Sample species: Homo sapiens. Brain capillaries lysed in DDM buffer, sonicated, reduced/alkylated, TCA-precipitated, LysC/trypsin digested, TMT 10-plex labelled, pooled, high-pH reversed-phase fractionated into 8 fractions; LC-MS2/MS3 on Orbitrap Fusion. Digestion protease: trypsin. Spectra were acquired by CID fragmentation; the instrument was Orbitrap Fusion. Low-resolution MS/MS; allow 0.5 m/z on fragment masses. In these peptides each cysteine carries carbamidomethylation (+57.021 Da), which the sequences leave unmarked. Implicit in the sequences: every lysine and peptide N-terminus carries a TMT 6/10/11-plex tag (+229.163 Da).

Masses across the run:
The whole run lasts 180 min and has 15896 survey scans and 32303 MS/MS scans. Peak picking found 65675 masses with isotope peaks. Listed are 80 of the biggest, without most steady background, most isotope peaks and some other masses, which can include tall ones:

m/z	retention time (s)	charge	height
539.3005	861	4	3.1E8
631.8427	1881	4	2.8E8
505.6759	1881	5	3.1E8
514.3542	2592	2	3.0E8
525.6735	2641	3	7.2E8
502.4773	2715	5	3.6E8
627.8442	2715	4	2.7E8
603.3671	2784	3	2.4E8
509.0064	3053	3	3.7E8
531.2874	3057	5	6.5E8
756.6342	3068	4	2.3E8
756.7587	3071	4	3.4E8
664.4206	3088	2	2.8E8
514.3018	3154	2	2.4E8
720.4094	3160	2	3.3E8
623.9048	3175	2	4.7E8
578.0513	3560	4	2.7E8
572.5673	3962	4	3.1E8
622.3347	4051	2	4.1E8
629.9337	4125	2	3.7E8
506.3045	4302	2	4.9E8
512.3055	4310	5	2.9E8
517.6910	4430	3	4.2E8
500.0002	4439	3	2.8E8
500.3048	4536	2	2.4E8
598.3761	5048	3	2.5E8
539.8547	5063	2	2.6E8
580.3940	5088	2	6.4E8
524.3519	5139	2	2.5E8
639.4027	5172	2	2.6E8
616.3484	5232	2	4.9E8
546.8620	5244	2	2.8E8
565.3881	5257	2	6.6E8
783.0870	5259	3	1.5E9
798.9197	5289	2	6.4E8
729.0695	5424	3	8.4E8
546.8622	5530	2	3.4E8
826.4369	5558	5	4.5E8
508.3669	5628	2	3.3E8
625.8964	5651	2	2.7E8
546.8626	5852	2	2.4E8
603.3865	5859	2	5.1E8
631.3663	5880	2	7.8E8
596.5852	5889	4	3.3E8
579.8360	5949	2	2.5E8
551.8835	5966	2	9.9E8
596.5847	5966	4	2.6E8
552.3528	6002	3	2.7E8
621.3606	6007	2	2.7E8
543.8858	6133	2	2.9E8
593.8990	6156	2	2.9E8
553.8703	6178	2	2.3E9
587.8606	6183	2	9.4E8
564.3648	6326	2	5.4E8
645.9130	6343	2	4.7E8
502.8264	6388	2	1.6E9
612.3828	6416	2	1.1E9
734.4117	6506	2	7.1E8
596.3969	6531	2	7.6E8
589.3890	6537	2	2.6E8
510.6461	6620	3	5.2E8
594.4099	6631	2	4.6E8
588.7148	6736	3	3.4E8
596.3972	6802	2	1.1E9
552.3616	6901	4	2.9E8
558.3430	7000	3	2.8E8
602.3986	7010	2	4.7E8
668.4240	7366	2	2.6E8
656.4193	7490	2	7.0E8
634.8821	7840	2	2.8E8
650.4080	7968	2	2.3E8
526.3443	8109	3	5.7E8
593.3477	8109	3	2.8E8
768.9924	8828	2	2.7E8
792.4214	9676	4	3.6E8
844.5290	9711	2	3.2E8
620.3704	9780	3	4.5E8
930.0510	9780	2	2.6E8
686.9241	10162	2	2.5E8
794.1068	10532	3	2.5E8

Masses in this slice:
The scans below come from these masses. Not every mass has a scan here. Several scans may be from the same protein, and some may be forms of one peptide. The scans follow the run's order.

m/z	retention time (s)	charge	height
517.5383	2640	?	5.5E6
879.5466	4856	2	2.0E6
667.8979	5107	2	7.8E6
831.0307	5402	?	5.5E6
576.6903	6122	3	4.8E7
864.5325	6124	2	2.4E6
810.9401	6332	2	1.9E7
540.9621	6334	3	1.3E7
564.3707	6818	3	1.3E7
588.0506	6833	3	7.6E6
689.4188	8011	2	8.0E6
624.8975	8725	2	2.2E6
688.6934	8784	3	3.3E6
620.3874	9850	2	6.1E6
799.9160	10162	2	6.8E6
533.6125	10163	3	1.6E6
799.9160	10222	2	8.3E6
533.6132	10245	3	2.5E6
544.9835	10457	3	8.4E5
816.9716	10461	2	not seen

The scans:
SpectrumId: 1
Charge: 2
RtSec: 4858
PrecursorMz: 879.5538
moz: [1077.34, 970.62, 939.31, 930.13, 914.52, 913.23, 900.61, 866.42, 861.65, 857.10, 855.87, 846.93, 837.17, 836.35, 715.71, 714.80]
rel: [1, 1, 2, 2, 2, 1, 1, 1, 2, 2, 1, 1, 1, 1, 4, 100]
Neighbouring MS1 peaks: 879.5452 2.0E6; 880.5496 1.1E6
Match: no peptide assigned

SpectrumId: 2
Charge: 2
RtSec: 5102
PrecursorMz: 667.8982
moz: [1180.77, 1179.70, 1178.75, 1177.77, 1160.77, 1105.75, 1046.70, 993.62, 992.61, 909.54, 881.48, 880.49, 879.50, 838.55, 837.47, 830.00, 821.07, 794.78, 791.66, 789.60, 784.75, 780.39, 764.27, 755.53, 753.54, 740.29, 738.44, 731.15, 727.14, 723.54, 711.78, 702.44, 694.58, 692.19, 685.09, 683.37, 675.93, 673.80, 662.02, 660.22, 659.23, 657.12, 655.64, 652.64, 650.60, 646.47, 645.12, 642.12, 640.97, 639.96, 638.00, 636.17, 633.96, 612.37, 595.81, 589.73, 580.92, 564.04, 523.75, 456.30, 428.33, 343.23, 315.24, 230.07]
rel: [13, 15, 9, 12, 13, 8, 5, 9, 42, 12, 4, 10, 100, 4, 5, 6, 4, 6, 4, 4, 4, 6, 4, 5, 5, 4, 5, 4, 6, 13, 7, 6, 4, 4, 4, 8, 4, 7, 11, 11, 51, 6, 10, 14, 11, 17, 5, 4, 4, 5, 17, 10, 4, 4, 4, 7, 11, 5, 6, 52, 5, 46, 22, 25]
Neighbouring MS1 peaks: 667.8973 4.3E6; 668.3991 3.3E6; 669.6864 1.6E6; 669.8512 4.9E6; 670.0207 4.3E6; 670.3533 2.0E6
Match: ILPVAWHNR (prob. 99%)
Protein: Lactadherin (MFGE8, Q08431)
What each peak is:
m/z 315.24: a1
m/z 343.23: b1
m/z 428.33: a2
m/z 456.30: b2
m/z 580.92: b8^2
m/z 612.37: y4
m/z 652.64: b4
m/z 659.23: precursor-18^2
m/z 683.37: y5
m/z 723.54: b5
m/z 879.50: y7
m/z 880.49: y7 13C
m/z 909.54: b6
m/z 992.61: y8
m/z 993.62: y8 13C
m/z 1046.70: b7
m/z 1160.77: b8

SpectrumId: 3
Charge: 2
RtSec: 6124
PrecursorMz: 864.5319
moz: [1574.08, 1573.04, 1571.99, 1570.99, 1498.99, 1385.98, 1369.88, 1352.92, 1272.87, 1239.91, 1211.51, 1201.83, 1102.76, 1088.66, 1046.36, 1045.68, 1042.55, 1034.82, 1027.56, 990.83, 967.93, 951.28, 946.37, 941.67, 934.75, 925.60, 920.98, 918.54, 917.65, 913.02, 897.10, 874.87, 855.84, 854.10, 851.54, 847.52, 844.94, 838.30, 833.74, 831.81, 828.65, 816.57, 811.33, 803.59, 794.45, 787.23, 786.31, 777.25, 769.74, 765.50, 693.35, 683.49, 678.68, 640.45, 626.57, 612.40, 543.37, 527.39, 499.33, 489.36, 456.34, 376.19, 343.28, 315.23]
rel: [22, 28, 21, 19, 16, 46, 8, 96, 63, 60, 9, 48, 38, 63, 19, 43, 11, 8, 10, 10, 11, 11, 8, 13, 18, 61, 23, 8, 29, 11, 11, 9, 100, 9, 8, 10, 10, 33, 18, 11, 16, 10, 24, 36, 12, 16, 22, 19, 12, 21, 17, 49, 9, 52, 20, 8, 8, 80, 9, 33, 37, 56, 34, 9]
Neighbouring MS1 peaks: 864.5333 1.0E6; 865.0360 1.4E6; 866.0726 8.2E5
Match: LLALYNQGHIK (prob. 90%); alternatively IIMTVFTFGIK (prob. 5%)
The fragments do not clearly separate these candidates.
Protein: Synaptic vesicle membrane protein VAT-1 homolog (VAT1, Q99536)
What each peak is, assuming the first:
m/z 315.23: a1
m/z 343.28: b1
m/z 376.19: y1
m/z 456.34: b2
m/z 489.36: y2
m/z 499.33: a3
m/z 527.39: b3
m/z 612.40: a4
m/z 626.57: y3
m/z 640.45: b4
m/z 683.49: y4
m/z 794.45: y5-17
m/z 803.59: b5
m/z 811.33: y5
m/z 855.84: precursor-18^2
m/z 917.65: b6
m/z 918.54: b6 13C
m/z 925.60: y6
m/z 1027.56: b7-18
m/z 1045.68: b7
m/z 1088.66: y7
m/z 1102.76: b8
m/z 1201.83: y8
m/z 1239.91: b9
m/z 1272.87: y9
m/z 1352.92: b10
m/z 1385.98: y10

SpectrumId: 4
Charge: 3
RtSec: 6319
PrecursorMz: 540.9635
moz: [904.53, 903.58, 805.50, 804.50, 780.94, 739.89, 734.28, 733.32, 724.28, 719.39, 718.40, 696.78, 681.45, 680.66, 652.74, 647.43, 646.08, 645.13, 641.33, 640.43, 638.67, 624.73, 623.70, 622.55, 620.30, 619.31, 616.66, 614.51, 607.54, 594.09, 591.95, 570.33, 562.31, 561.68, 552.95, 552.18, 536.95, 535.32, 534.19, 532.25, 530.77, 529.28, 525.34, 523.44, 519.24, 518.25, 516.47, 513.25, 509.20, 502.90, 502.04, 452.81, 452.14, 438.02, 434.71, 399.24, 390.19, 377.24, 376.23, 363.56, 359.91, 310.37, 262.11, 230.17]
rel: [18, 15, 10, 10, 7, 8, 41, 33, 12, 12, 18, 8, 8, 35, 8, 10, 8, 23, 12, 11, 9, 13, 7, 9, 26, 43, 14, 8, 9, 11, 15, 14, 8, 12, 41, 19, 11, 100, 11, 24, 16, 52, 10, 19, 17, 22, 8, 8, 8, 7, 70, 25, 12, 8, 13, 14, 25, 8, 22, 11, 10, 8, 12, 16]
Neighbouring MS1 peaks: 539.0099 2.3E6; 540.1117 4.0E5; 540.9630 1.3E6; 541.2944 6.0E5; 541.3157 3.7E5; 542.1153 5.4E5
Match: MWVTGVVTQGASR (prob. 99%)
Protein: Lactadherin (MFGE8, Q08431)
What each peak is:
m/z 262.11: y2
m/z 310.37: y6^2
m/z 359.91: y7^2
m/z 390.19: y4
m/z 438.02: y9^2
m/z 502.04: b7^2
m/z 518.25: y5
m/z 529.28: b2-18
m/z 535.32: precursor-18^3
m/z 619.31: y6
m/z 645.13: b10^2
m/z 680.66: b11^2
m/z 718.40: y7
m/z 804.50: b5
m/z 903.58: b6

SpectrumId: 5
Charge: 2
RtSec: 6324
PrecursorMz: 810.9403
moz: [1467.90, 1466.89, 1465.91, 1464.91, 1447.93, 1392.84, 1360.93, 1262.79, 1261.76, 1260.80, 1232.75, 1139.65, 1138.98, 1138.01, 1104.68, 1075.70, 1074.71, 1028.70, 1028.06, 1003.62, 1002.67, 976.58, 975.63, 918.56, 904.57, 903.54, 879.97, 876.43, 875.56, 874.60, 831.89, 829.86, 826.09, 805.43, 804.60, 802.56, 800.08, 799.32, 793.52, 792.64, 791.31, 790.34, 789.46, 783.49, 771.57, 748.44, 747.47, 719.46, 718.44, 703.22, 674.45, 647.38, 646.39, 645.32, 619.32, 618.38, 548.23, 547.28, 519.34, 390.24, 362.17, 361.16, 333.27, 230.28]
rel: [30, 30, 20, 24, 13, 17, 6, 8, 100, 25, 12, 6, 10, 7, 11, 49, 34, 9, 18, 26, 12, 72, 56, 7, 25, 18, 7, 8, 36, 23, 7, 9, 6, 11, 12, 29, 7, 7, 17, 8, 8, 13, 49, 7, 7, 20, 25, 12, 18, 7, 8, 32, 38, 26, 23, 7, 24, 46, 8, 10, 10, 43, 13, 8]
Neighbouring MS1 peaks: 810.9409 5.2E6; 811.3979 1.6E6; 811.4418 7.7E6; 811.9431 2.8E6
The same neutral mass as scan 4, at another charge and at about the same time. Recurring here: scan 4's b5, b6, y4, y6 and y7.
Match: MWVTGVVTQGASR (prob. 99%)
Protein: Lactadherin (MFGE8, Q08431)
What each peak is:
m/z 333.27: y3 or a1
m/z 361.16: b1
m/z 362.17: b1 13C
m/z 390.24: y4
m/z 519.34: a2
m/z 547.28: b2
m/z 618.38: a3
m/z 619.32: y6
m/z 646.39: b3
m/z 718.44: y7
m/z 747.47: b4
m/z 799.32: y8-18
m/z 804.60: b5
m/z 874.60: y9
m/z 903.54: b6
m/z 975.63: y10
m/z 1002.67: b7
m/z 1074.71: y11
m/z 1260.80: y12

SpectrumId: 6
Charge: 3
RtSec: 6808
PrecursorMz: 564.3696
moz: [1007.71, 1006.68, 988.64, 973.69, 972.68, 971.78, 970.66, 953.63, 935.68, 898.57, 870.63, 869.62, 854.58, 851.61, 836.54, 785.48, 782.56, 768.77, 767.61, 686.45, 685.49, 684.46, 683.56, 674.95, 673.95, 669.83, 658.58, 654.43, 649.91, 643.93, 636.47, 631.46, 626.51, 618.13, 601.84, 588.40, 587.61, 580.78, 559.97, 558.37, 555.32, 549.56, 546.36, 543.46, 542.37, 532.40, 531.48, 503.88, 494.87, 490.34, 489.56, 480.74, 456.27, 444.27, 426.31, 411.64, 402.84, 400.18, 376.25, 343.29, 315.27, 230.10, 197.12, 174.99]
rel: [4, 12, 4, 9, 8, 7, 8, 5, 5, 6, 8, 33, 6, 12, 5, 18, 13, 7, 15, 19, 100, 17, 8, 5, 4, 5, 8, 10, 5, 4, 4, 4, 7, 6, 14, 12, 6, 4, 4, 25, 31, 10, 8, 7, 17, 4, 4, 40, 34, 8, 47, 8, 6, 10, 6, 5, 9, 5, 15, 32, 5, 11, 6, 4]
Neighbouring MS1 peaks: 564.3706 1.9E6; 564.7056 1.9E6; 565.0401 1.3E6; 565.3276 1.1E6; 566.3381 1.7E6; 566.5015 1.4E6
Match: LIGLGVSHPVLK (prob. 99%)
Protein: Cytochrome b-c1 complex subunit 2, mitochondrial (UQCRC2, P22695)
What each peak is:
m/z 315.27: a1
m/z 343.29: b1
m/z 376.25: y1
m/z 426.31: b7-18^2
m/z 456.27: b2
m/z 489.56: y2
m/z 494.87: b8-18^2
m/z 503.88: b8^2
m/z 558.37: precursor-18^3
m/z 588.40: y3
m/z 601.84: b10^2
m/z 626.51: b4
m/z 658.58: b11^2
m/z 674.95: y11^2
m/z 683.56: b5
m/z 685.49: y4
m/z 686.45: y4 13C
m/z 782.56: b6
m/z 851.61: b7-18
m/z 869.62: b7
m/z 870.63: b7 13C
m/z 988.64: b8-18
m/z 1006.68: b8
m/z 1007.71: b8 13C

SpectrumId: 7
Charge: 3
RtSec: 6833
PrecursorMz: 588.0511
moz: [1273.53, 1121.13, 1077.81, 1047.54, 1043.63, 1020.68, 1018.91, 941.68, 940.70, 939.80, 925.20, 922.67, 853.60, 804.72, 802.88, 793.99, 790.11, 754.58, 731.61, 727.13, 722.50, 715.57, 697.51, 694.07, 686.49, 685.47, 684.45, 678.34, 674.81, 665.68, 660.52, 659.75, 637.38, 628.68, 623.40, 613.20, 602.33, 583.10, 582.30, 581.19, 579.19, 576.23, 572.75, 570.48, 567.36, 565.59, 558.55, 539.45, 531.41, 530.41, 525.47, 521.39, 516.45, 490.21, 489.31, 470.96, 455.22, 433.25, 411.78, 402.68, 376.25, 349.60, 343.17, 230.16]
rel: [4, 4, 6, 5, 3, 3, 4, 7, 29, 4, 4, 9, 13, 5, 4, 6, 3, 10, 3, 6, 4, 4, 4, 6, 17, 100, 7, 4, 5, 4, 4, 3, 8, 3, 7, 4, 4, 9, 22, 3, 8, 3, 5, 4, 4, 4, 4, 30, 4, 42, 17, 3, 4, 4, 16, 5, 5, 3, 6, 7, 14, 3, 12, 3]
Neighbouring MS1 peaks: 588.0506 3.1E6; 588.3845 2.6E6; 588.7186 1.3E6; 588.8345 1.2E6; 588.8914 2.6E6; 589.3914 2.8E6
Relative to scan 6, this peptide measures about 71.04 Da heavier. The peaks in common include scan 6's y1, y2 and y4. Shifted by that mass: scan 6's b4 to 697.51 (b5 here), b5 to 754.58 (b6 here), b6 to 853.60 (b7 here), b7 to 940.70 (b8 here), b8 to 1077.81 (b9 here).
Match: ALIGLGVSHPVLK (prob. 99%)
Protein: Cytochrome b-c1 complex subunit 2, mitochondrial (UQCRC2, P22695)
What each peak is:
m/z 343.17: y4^2
m/z 376.25: y1
m/z 470.96: b8^2
m/z 489.31: y2
m/z 490.21: y2 13C
m/z 530.41: b9-18^2
m/z 539.45: b9^2
m/z 570.48: y3-18
m/z 579.19: b10-18^2
m/z 582.30: precursor-18^3
m/z 637.38: b11^2
m/z 685.47: y4
m/z 686.49: y4 13C
m/z 694.07: b12^2
m/z 697.51: b5
m/z 731.61: y12^2
m/z 754.58: b6
m/z 853.60: b7
m/z 922.67: b8-18
m/z 940.70: b8
m/z 941.68: b8 13C
m/z 1077.81: b9

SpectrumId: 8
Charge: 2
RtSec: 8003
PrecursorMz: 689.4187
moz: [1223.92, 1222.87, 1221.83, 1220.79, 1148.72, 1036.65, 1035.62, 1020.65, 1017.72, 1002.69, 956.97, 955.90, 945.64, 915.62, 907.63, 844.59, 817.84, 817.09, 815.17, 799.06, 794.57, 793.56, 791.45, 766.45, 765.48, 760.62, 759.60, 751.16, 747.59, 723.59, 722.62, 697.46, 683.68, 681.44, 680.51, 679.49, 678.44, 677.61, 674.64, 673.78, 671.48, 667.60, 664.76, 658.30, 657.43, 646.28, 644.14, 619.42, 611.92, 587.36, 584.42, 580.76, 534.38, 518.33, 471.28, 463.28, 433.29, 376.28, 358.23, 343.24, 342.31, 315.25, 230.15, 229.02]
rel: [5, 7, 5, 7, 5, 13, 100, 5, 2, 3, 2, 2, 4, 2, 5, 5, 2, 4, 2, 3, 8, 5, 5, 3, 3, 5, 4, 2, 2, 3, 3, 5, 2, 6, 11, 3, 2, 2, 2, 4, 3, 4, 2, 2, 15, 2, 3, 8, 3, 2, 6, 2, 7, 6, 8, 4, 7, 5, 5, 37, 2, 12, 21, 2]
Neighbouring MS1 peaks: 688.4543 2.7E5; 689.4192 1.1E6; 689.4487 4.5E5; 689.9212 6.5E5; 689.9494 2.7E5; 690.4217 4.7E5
Match: IPFTAWGK (prob. 95%)
Protein: Anoctamin-6 (ANO6, Q4KMQ2)
What each peak is:
m/z 315.25: a1
m/z 343.24: b1
m/z 358.23: y1-18
m/z 376.28: y1
m/z 433.29: y2
m/z 518.33: y7^2
m/z 587.36: b3
m/z 619.42: y3
m/z 680.51: precursor-18^2
m/z 759.60: b5
m/z 791.45: y5
m/z 945.64: b6
m/z 1002.69: b7
m/z 1035.62: y7
m/z 1036.65: y7 13C

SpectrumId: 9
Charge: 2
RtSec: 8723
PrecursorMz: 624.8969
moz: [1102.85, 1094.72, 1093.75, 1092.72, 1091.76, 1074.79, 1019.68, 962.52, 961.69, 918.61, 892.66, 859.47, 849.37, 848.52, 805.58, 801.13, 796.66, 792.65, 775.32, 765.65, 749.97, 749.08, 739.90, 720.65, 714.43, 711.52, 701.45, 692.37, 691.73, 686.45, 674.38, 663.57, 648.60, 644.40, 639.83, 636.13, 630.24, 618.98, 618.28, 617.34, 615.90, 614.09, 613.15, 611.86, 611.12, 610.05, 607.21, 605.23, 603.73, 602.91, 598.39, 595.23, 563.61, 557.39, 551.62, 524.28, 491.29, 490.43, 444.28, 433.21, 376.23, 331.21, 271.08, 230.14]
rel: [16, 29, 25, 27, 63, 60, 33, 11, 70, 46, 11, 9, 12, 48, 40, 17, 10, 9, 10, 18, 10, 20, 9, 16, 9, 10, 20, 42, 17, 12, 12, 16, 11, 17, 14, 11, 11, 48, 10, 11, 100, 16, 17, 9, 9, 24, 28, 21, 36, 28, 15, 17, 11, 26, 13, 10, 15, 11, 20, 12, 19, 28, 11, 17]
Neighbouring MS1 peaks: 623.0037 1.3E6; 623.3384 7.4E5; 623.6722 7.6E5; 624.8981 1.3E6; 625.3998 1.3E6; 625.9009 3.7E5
Match: TILSGFIIR (prob. 99%)
Protein: H(+)/Cl(-) exchange transporter 3 (CLCN3, P51790) (or a close relative)
What each peak is:
m/z 331.21: b1
m/z 444.28: b2
m/z 557.39: b3
m/z 615.90: precursor-18^2
m/z 644.40: b4
m/z 674.38: y6-18
m/z 692.37: y6
m/z 701.45: b5
m/z 805.58: y7
m/z 848.52: b6
m/z 849.37: b6 13C
m/z 918.61: y8
m/z 961.69: b7
m/z 962.52: b7 13C
m/z 1074.79: b8

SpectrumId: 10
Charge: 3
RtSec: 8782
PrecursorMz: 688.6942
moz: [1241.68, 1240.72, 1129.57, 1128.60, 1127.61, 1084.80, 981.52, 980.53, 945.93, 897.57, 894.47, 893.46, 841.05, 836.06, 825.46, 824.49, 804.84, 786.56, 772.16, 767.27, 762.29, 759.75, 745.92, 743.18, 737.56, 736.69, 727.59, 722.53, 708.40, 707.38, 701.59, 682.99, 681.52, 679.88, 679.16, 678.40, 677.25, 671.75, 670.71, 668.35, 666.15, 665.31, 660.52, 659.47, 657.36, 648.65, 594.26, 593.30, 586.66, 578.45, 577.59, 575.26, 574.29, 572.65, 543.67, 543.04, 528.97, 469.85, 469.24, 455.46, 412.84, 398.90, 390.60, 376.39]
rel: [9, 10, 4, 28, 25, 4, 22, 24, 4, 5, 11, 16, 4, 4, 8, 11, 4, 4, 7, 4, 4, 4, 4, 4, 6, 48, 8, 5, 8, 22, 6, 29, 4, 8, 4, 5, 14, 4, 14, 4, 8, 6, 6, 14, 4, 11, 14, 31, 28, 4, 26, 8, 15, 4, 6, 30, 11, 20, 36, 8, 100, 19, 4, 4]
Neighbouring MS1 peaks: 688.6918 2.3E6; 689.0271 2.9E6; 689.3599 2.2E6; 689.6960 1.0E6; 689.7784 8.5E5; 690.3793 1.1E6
Match: TWGLHLFSWNPSYAR (prob. 99%)
Protein: Lactadherin (MFGE8, Q08431)
What each peak is:
m/z 412.84: b5^2
m/z 469.24: b6^2
m/z 543.04: b7^2
m/z 574.29: b3
m/z 577.59: b8-18^2
m/z 586.66: b8^2
m/z 593.30: y5
m/z 594.26: y5 13C
m/z 659.47: a4
m/z 682.99: precursor-18^3
m/z 707.38: y6
m/z 708.40: y6 13C
m/z 727.59: b10-18^2
m/z 736.69: b10^2
m/z 745.92: y12^2
m/z 824.49: b5
m/z 893.46: y7
m/z 894.47: y7 13C
m/z 980.53: y8
m/z 1127.61: y9
m/z 1240.72: y10
m/z 1241.68: y10 13C

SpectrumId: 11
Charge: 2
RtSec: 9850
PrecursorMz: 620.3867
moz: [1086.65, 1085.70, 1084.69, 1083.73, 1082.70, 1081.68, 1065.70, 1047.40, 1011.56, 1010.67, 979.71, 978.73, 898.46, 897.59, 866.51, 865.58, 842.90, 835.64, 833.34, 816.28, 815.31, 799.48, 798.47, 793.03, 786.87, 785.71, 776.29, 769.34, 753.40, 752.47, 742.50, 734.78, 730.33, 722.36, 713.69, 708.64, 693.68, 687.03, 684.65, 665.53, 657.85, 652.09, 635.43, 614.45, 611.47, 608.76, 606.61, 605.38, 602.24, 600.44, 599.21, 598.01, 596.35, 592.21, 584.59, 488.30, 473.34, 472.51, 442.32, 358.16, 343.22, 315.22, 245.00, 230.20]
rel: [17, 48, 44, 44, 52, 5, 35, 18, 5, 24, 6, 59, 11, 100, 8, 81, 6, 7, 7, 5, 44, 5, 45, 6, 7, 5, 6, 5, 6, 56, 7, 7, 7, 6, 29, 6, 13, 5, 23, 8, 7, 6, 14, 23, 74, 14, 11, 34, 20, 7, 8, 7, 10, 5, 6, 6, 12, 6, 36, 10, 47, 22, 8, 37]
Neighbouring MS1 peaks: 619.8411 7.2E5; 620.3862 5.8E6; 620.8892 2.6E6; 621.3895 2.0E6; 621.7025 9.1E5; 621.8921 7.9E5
Match: IVYFILSR (prob. 99%)
Protein: Anoctamin-6 (ANO6, Q4KMQ2)
What each peak is:
m/z 315.22: a1
m/z 343.22: b1
m/z 358.16: y3-17
m/z 442.32: b2
m/z 488.30: y4
m/z 605.38: b3
m/z 611.47: precursor-18^2
m/z 635.43: y5
m/z 752.47: b4
m/z 753.40: b4 13C
m/z 798.47: y6
m/z 799.48: y6 13C
m/z 865.58: b5
m/z 866.51: b5 13C
m/z 897.59: y7
m/z 898.46: y7 13C
m/z 978.73: b6
m/z 979.71: b6 13C
m/z 1065.70: b7

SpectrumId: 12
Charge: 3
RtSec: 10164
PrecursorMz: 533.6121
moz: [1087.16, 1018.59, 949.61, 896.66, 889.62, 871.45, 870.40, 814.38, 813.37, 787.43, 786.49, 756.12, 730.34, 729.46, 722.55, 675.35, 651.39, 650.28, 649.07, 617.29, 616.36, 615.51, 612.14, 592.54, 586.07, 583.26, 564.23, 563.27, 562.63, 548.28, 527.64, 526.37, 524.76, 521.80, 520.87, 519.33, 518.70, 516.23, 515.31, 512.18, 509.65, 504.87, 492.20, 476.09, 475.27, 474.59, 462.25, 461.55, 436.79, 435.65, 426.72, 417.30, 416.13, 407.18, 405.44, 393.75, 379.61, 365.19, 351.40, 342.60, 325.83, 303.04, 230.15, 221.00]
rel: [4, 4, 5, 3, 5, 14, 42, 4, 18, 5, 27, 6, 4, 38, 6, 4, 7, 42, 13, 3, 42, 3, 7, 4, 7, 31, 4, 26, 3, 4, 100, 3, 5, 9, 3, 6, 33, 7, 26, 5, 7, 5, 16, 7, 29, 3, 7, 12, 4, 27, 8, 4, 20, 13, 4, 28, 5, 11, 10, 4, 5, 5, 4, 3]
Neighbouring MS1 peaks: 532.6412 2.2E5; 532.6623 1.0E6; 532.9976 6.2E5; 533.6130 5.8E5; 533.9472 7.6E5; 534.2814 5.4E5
Match: SLWIGYSFLM[+15.9949]H (prob. 99%)
Protein: Collagen alpha-2(IV) chain (COL4A2, P08572) (or a close relative)
What each peak is:
m/z 303.04: y2
m/z 325.83: y5^2
m/z 365.19: b4^2
m/z 393.75: b5^2
m/z 407.18: y6^2
m/z 416.13: y3
m/z 417.30: y3 13C
m/z 435.65: y7^2
m/z 475.27: b6^2
m/z 492.20: y8^2
m/z 518.70: b7^2
m/z 527.64: precursor-18^3
m/z 563.27: y4
m/z 564.23: y4 13C
m/z 583.26: b8-18^2
m/z 616.36: b3
m/z 617.29: b3 13C
m/z 649.07: b9^2
m/z 650.28: y5
m/z 651.39: y5 13C
m/z 722.55: b10^2
m/z 729.46: b4
m/z 730.34: b4 13C
m/z 786.49: b5
m/z 787.43: b5 13C
m/z 813.37: y6
m/z 814.38: y6 13C
m/z 870.40: y7
m/z 871.45: y7 13C
m/z 949.61: b6
m/z 1018.59: b7-18

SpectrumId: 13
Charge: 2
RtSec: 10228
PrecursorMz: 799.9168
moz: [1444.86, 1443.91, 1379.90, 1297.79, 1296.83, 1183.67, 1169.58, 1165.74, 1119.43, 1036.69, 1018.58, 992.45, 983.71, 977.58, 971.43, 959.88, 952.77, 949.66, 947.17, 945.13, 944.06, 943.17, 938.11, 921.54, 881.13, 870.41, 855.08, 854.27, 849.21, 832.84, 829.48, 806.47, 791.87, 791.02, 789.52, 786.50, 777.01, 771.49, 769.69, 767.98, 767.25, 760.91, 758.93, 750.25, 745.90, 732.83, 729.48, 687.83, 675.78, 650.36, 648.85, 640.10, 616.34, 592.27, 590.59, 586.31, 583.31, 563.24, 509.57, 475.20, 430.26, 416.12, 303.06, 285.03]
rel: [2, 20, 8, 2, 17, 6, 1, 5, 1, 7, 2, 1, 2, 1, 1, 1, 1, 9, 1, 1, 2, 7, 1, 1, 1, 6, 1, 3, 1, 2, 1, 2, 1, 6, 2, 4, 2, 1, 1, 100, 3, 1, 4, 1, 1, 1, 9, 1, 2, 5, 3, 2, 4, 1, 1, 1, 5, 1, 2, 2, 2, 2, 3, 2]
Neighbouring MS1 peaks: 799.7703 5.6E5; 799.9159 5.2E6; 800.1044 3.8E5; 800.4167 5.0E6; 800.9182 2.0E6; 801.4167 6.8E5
The same neutral mass as scan 12, in a different charge state. The peaks in common include that scan's b3, b4, b5, b6, y2, y3, y5 and y7.
Match: SLWIGYSFLM[+15.9949]H (prob. 99%)
Protein: Collagen alpha-2(IV) chain (COL4A2, P08572) (or a close relative)
What each peak is:
m/z 285.03: y2-18
m/z 303.06: y2
m/z 416.12: y3
m/z 616.34: b3
m/z 650.36: y5
m/z 729.48: b4
m/z 786.50: b5
m/z 791.02: precursor-18^2
m/z 870.41: y7
m/z 949.66: b6
m/z 1018.58: b7-18
m/z 1036.69: b7
m/z 1165.74: b8-18
m/z 1183.67: b8
m/z 1296.83: b9
m/z 1297.79: b9 13C
m/z 1443.91: b10
m/z 1444.86: b10 13C

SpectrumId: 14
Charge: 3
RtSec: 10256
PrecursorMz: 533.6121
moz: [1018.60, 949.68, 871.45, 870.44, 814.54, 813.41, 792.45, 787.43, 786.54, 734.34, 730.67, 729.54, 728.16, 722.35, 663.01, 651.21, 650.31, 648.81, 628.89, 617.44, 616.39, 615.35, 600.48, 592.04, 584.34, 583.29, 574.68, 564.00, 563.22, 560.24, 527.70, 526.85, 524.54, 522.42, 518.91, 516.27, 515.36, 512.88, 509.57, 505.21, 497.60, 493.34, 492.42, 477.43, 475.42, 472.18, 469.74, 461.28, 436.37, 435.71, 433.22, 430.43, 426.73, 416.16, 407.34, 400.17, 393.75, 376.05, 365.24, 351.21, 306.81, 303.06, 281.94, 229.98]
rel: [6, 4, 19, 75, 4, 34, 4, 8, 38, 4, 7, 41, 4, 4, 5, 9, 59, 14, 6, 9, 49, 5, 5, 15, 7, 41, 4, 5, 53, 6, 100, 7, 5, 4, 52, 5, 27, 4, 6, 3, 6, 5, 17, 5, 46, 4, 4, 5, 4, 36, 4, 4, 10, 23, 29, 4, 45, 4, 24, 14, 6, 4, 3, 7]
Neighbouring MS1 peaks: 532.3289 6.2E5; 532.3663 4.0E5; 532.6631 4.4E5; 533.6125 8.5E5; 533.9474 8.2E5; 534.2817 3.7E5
Same precursor as scan 12, but 2 min later. Shared peaks include scan 12's y3, y4, y5, y6, y6^2, y7, y7^2 and y8^2.
Match: SLWIGYSFLM[+15.9949]H (prob. 99%)
Protein: Collagen alpha-2(IV) chain (COL4A2, P08572) (or a close relative)
What each peak is:
m/z 303.06: y2
m/z 365.24: b4^2
m/z 393.75: b5^2
m/z 407.34: y6^2
m/z 416.16: y3
m/z 426.73: y7-18^2
m/z 430.43: b2
m/z 435.71: y7^2
m/z 475.42: b6^2
m/z 492.42: y8^2
m/z 518.91: b7^2
m/z 527.70: precursor-18^3
m/z 563.22: y4
m/z 583.29: b8-18^2
m/z 616.39: b3
m/z 617.44: b3 13C
m/z 648.81: b9^2
m/z 650.31: y5
m/z 651.21: y5 13C
m/z 729.54: b4
m/z 730.67: b4 13C
m/z 786.54: b5
m/z 787.43: b5 13C
m/z 813.41: y6
m/z 814.54: y6 13C
m/z 870.44: y7
m/z 871.45: y7 13C
m/z 949.68: b6
m/z 1018.60: b7-18

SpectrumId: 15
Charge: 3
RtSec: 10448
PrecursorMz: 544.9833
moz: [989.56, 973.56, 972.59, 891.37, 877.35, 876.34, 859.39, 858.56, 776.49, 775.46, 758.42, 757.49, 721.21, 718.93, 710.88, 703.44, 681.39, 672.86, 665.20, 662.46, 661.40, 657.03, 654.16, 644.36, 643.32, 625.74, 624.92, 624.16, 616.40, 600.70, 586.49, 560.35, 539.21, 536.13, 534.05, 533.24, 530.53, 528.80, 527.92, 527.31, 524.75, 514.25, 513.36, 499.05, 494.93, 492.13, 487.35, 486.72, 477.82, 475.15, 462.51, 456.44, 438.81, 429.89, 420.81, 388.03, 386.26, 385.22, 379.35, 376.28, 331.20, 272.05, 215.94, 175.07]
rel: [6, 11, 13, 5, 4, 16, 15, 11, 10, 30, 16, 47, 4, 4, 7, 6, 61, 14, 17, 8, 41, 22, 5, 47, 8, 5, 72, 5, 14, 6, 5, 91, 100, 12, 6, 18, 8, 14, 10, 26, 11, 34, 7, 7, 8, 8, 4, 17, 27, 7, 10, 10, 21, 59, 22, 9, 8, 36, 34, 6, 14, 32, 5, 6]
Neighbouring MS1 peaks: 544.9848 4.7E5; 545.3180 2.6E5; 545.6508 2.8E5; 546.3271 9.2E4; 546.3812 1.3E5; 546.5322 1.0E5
Match: VAIMITNFELPR (prob. 99%)
Protein: Anoctamin-6 (ANO6, Q4KMQ2)
What each peak is:
m/z 175.07: y1
m/z 272.05: y2
m/z 331.20: y5^2
m/z 379.35: b5^2 or y6-18^2
m/z 385.22: y3
m/z 386.26: y3 13C
m/z 388.03: y6^2
m/z 420.81: b6-18^2
m/z 429.89: b6^2
m/z 438.81: y7^2
m/z 477.82: b7-18^2
m/z 513.36: b3
m/z 514.25: y4
m/z 539.21: precursor-18^3
m/z 560.35: b8^2
m/z 624.92: b9^2
m/z 643.32: y5-18
m/z 644.36: b4
m/z 661.40: y5
m/z 662.46: y5 13C
m/z 681.39: b10^2
m/z 757.49: b5
m/z 758.42: b5 13C
m/z 775.46: y6
m/z 776.49: y6 13C
m/z 858.56: b6
m/z 859.39: y7-17
m/z 876.34: y7
m/z 877.35: y7 13C
m/z 972.59: b7
m/z 989.56: y8

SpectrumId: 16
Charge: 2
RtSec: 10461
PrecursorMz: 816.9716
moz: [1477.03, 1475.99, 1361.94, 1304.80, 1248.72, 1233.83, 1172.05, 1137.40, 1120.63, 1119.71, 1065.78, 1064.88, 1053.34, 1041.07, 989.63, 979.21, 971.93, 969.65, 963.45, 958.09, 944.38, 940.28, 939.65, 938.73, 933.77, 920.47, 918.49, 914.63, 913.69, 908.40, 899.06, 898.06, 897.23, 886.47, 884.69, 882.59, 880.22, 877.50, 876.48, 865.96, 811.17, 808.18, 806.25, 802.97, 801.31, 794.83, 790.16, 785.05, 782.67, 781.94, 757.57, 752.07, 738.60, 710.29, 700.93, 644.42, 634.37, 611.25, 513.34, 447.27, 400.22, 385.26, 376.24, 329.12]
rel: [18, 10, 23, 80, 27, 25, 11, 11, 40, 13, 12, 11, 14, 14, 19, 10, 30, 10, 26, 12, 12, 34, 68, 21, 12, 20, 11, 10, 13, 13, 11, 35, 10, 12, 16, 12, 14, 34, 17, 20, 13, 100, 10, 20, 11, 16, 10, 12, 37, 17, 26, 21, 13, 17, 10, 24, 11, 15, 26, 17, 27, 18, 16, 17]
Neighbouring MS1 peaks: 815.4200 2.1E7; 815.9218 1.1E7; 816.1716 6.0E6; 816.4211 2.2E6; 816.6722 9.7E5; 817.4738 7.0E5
The same neutral mass as scan 15, in a different charge state and at about the same time. Shared peaks include scan 15's b3, b4, b5, y3, y7 and y8.
Match: VAIMITNFELPR (prob. 99%)
Protein: Anoctamin-6 (ANO6, Q4KMQ2)
What each peak is:
m/z 385.26: y3
m/z 400.22: b2
m/z 513.34: b3
m/z 644.42: b4
m/z 757.57: b5
m/z 808.18: precursor-18^2
m/z 876.48: y7
m/z 989.63: y8
m/z 1119.71: b8
m/z 1120.63: y9
m/z 1233.83: y10
m/z 1248.72: b9
m/z 1304.80: y11
m/z 1361.94: b10

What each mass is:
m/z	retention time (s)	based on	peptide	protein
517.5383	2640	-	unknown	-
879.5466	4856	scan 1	unknown	-
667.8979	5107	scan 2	ILPVAWHNR	MFGE8
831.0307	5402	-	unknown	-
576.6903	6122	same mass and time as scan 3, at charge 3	LLALYNQGHIK	VAT1
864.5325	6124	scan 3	LLALYNQGHIK	VAT1
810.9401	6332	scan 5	MWVTGVVTQGASR	MFGE8
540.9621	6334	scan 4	MWVTGVVTQGASR	MFGE8
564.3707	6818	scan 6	LIGLGVSHPVLK	UQCRC2
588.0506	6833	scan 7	ALIGLGVSHPVLK	UQCRC2
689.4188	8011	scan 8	IPFTAWGK	ANO6
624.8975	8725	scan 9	TILSGFIIR	CLCN3 (or a close relative)
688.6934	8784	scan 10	TWGLHLFSWNPSYAR	MFGE8
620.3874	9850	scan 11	IVYFILSR	ANO6
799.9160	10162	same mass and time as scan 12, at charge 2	SLWIGYSFLM[+15.9949]H	COL4A2 (or a close relative)
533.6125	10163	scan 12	SLWIGYSFLM[+15.9949]H	COL4A2 (or a close relative)
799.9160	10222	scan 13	SLWIGYSFLM[+15.9949]H	COL4A2 (or a close relative)
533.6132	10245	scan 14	SLWIGYSFLM[+15.9949]H	COL4A2 (or a close relative)
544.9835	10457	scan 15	VAIMITNFELPR	ANO6
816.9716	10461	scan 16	VAIMITNFELPR	ANO6

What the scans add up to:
- Scans 2, 4, 5 and 10: 3 peptides of Lactadherin (MFGE8, Q08431). These scans cover residues 136-148, 254-268 and 369-377 of its 387 residues.
- Scans 6 and 7: 2 peptides of Cytochrome b-c1 complex subunit 2, mitochondrial (UQCRC2, P22695). These scans cover residues 219-231 of its 453 residues.
- Scans 8, 11, 15 and 16: 3 peptides of Anoctamin-6 (ANO6, Q4KMQ2). These scans cover residues 211-218, 441-448 and 530-541 of its 910 residues.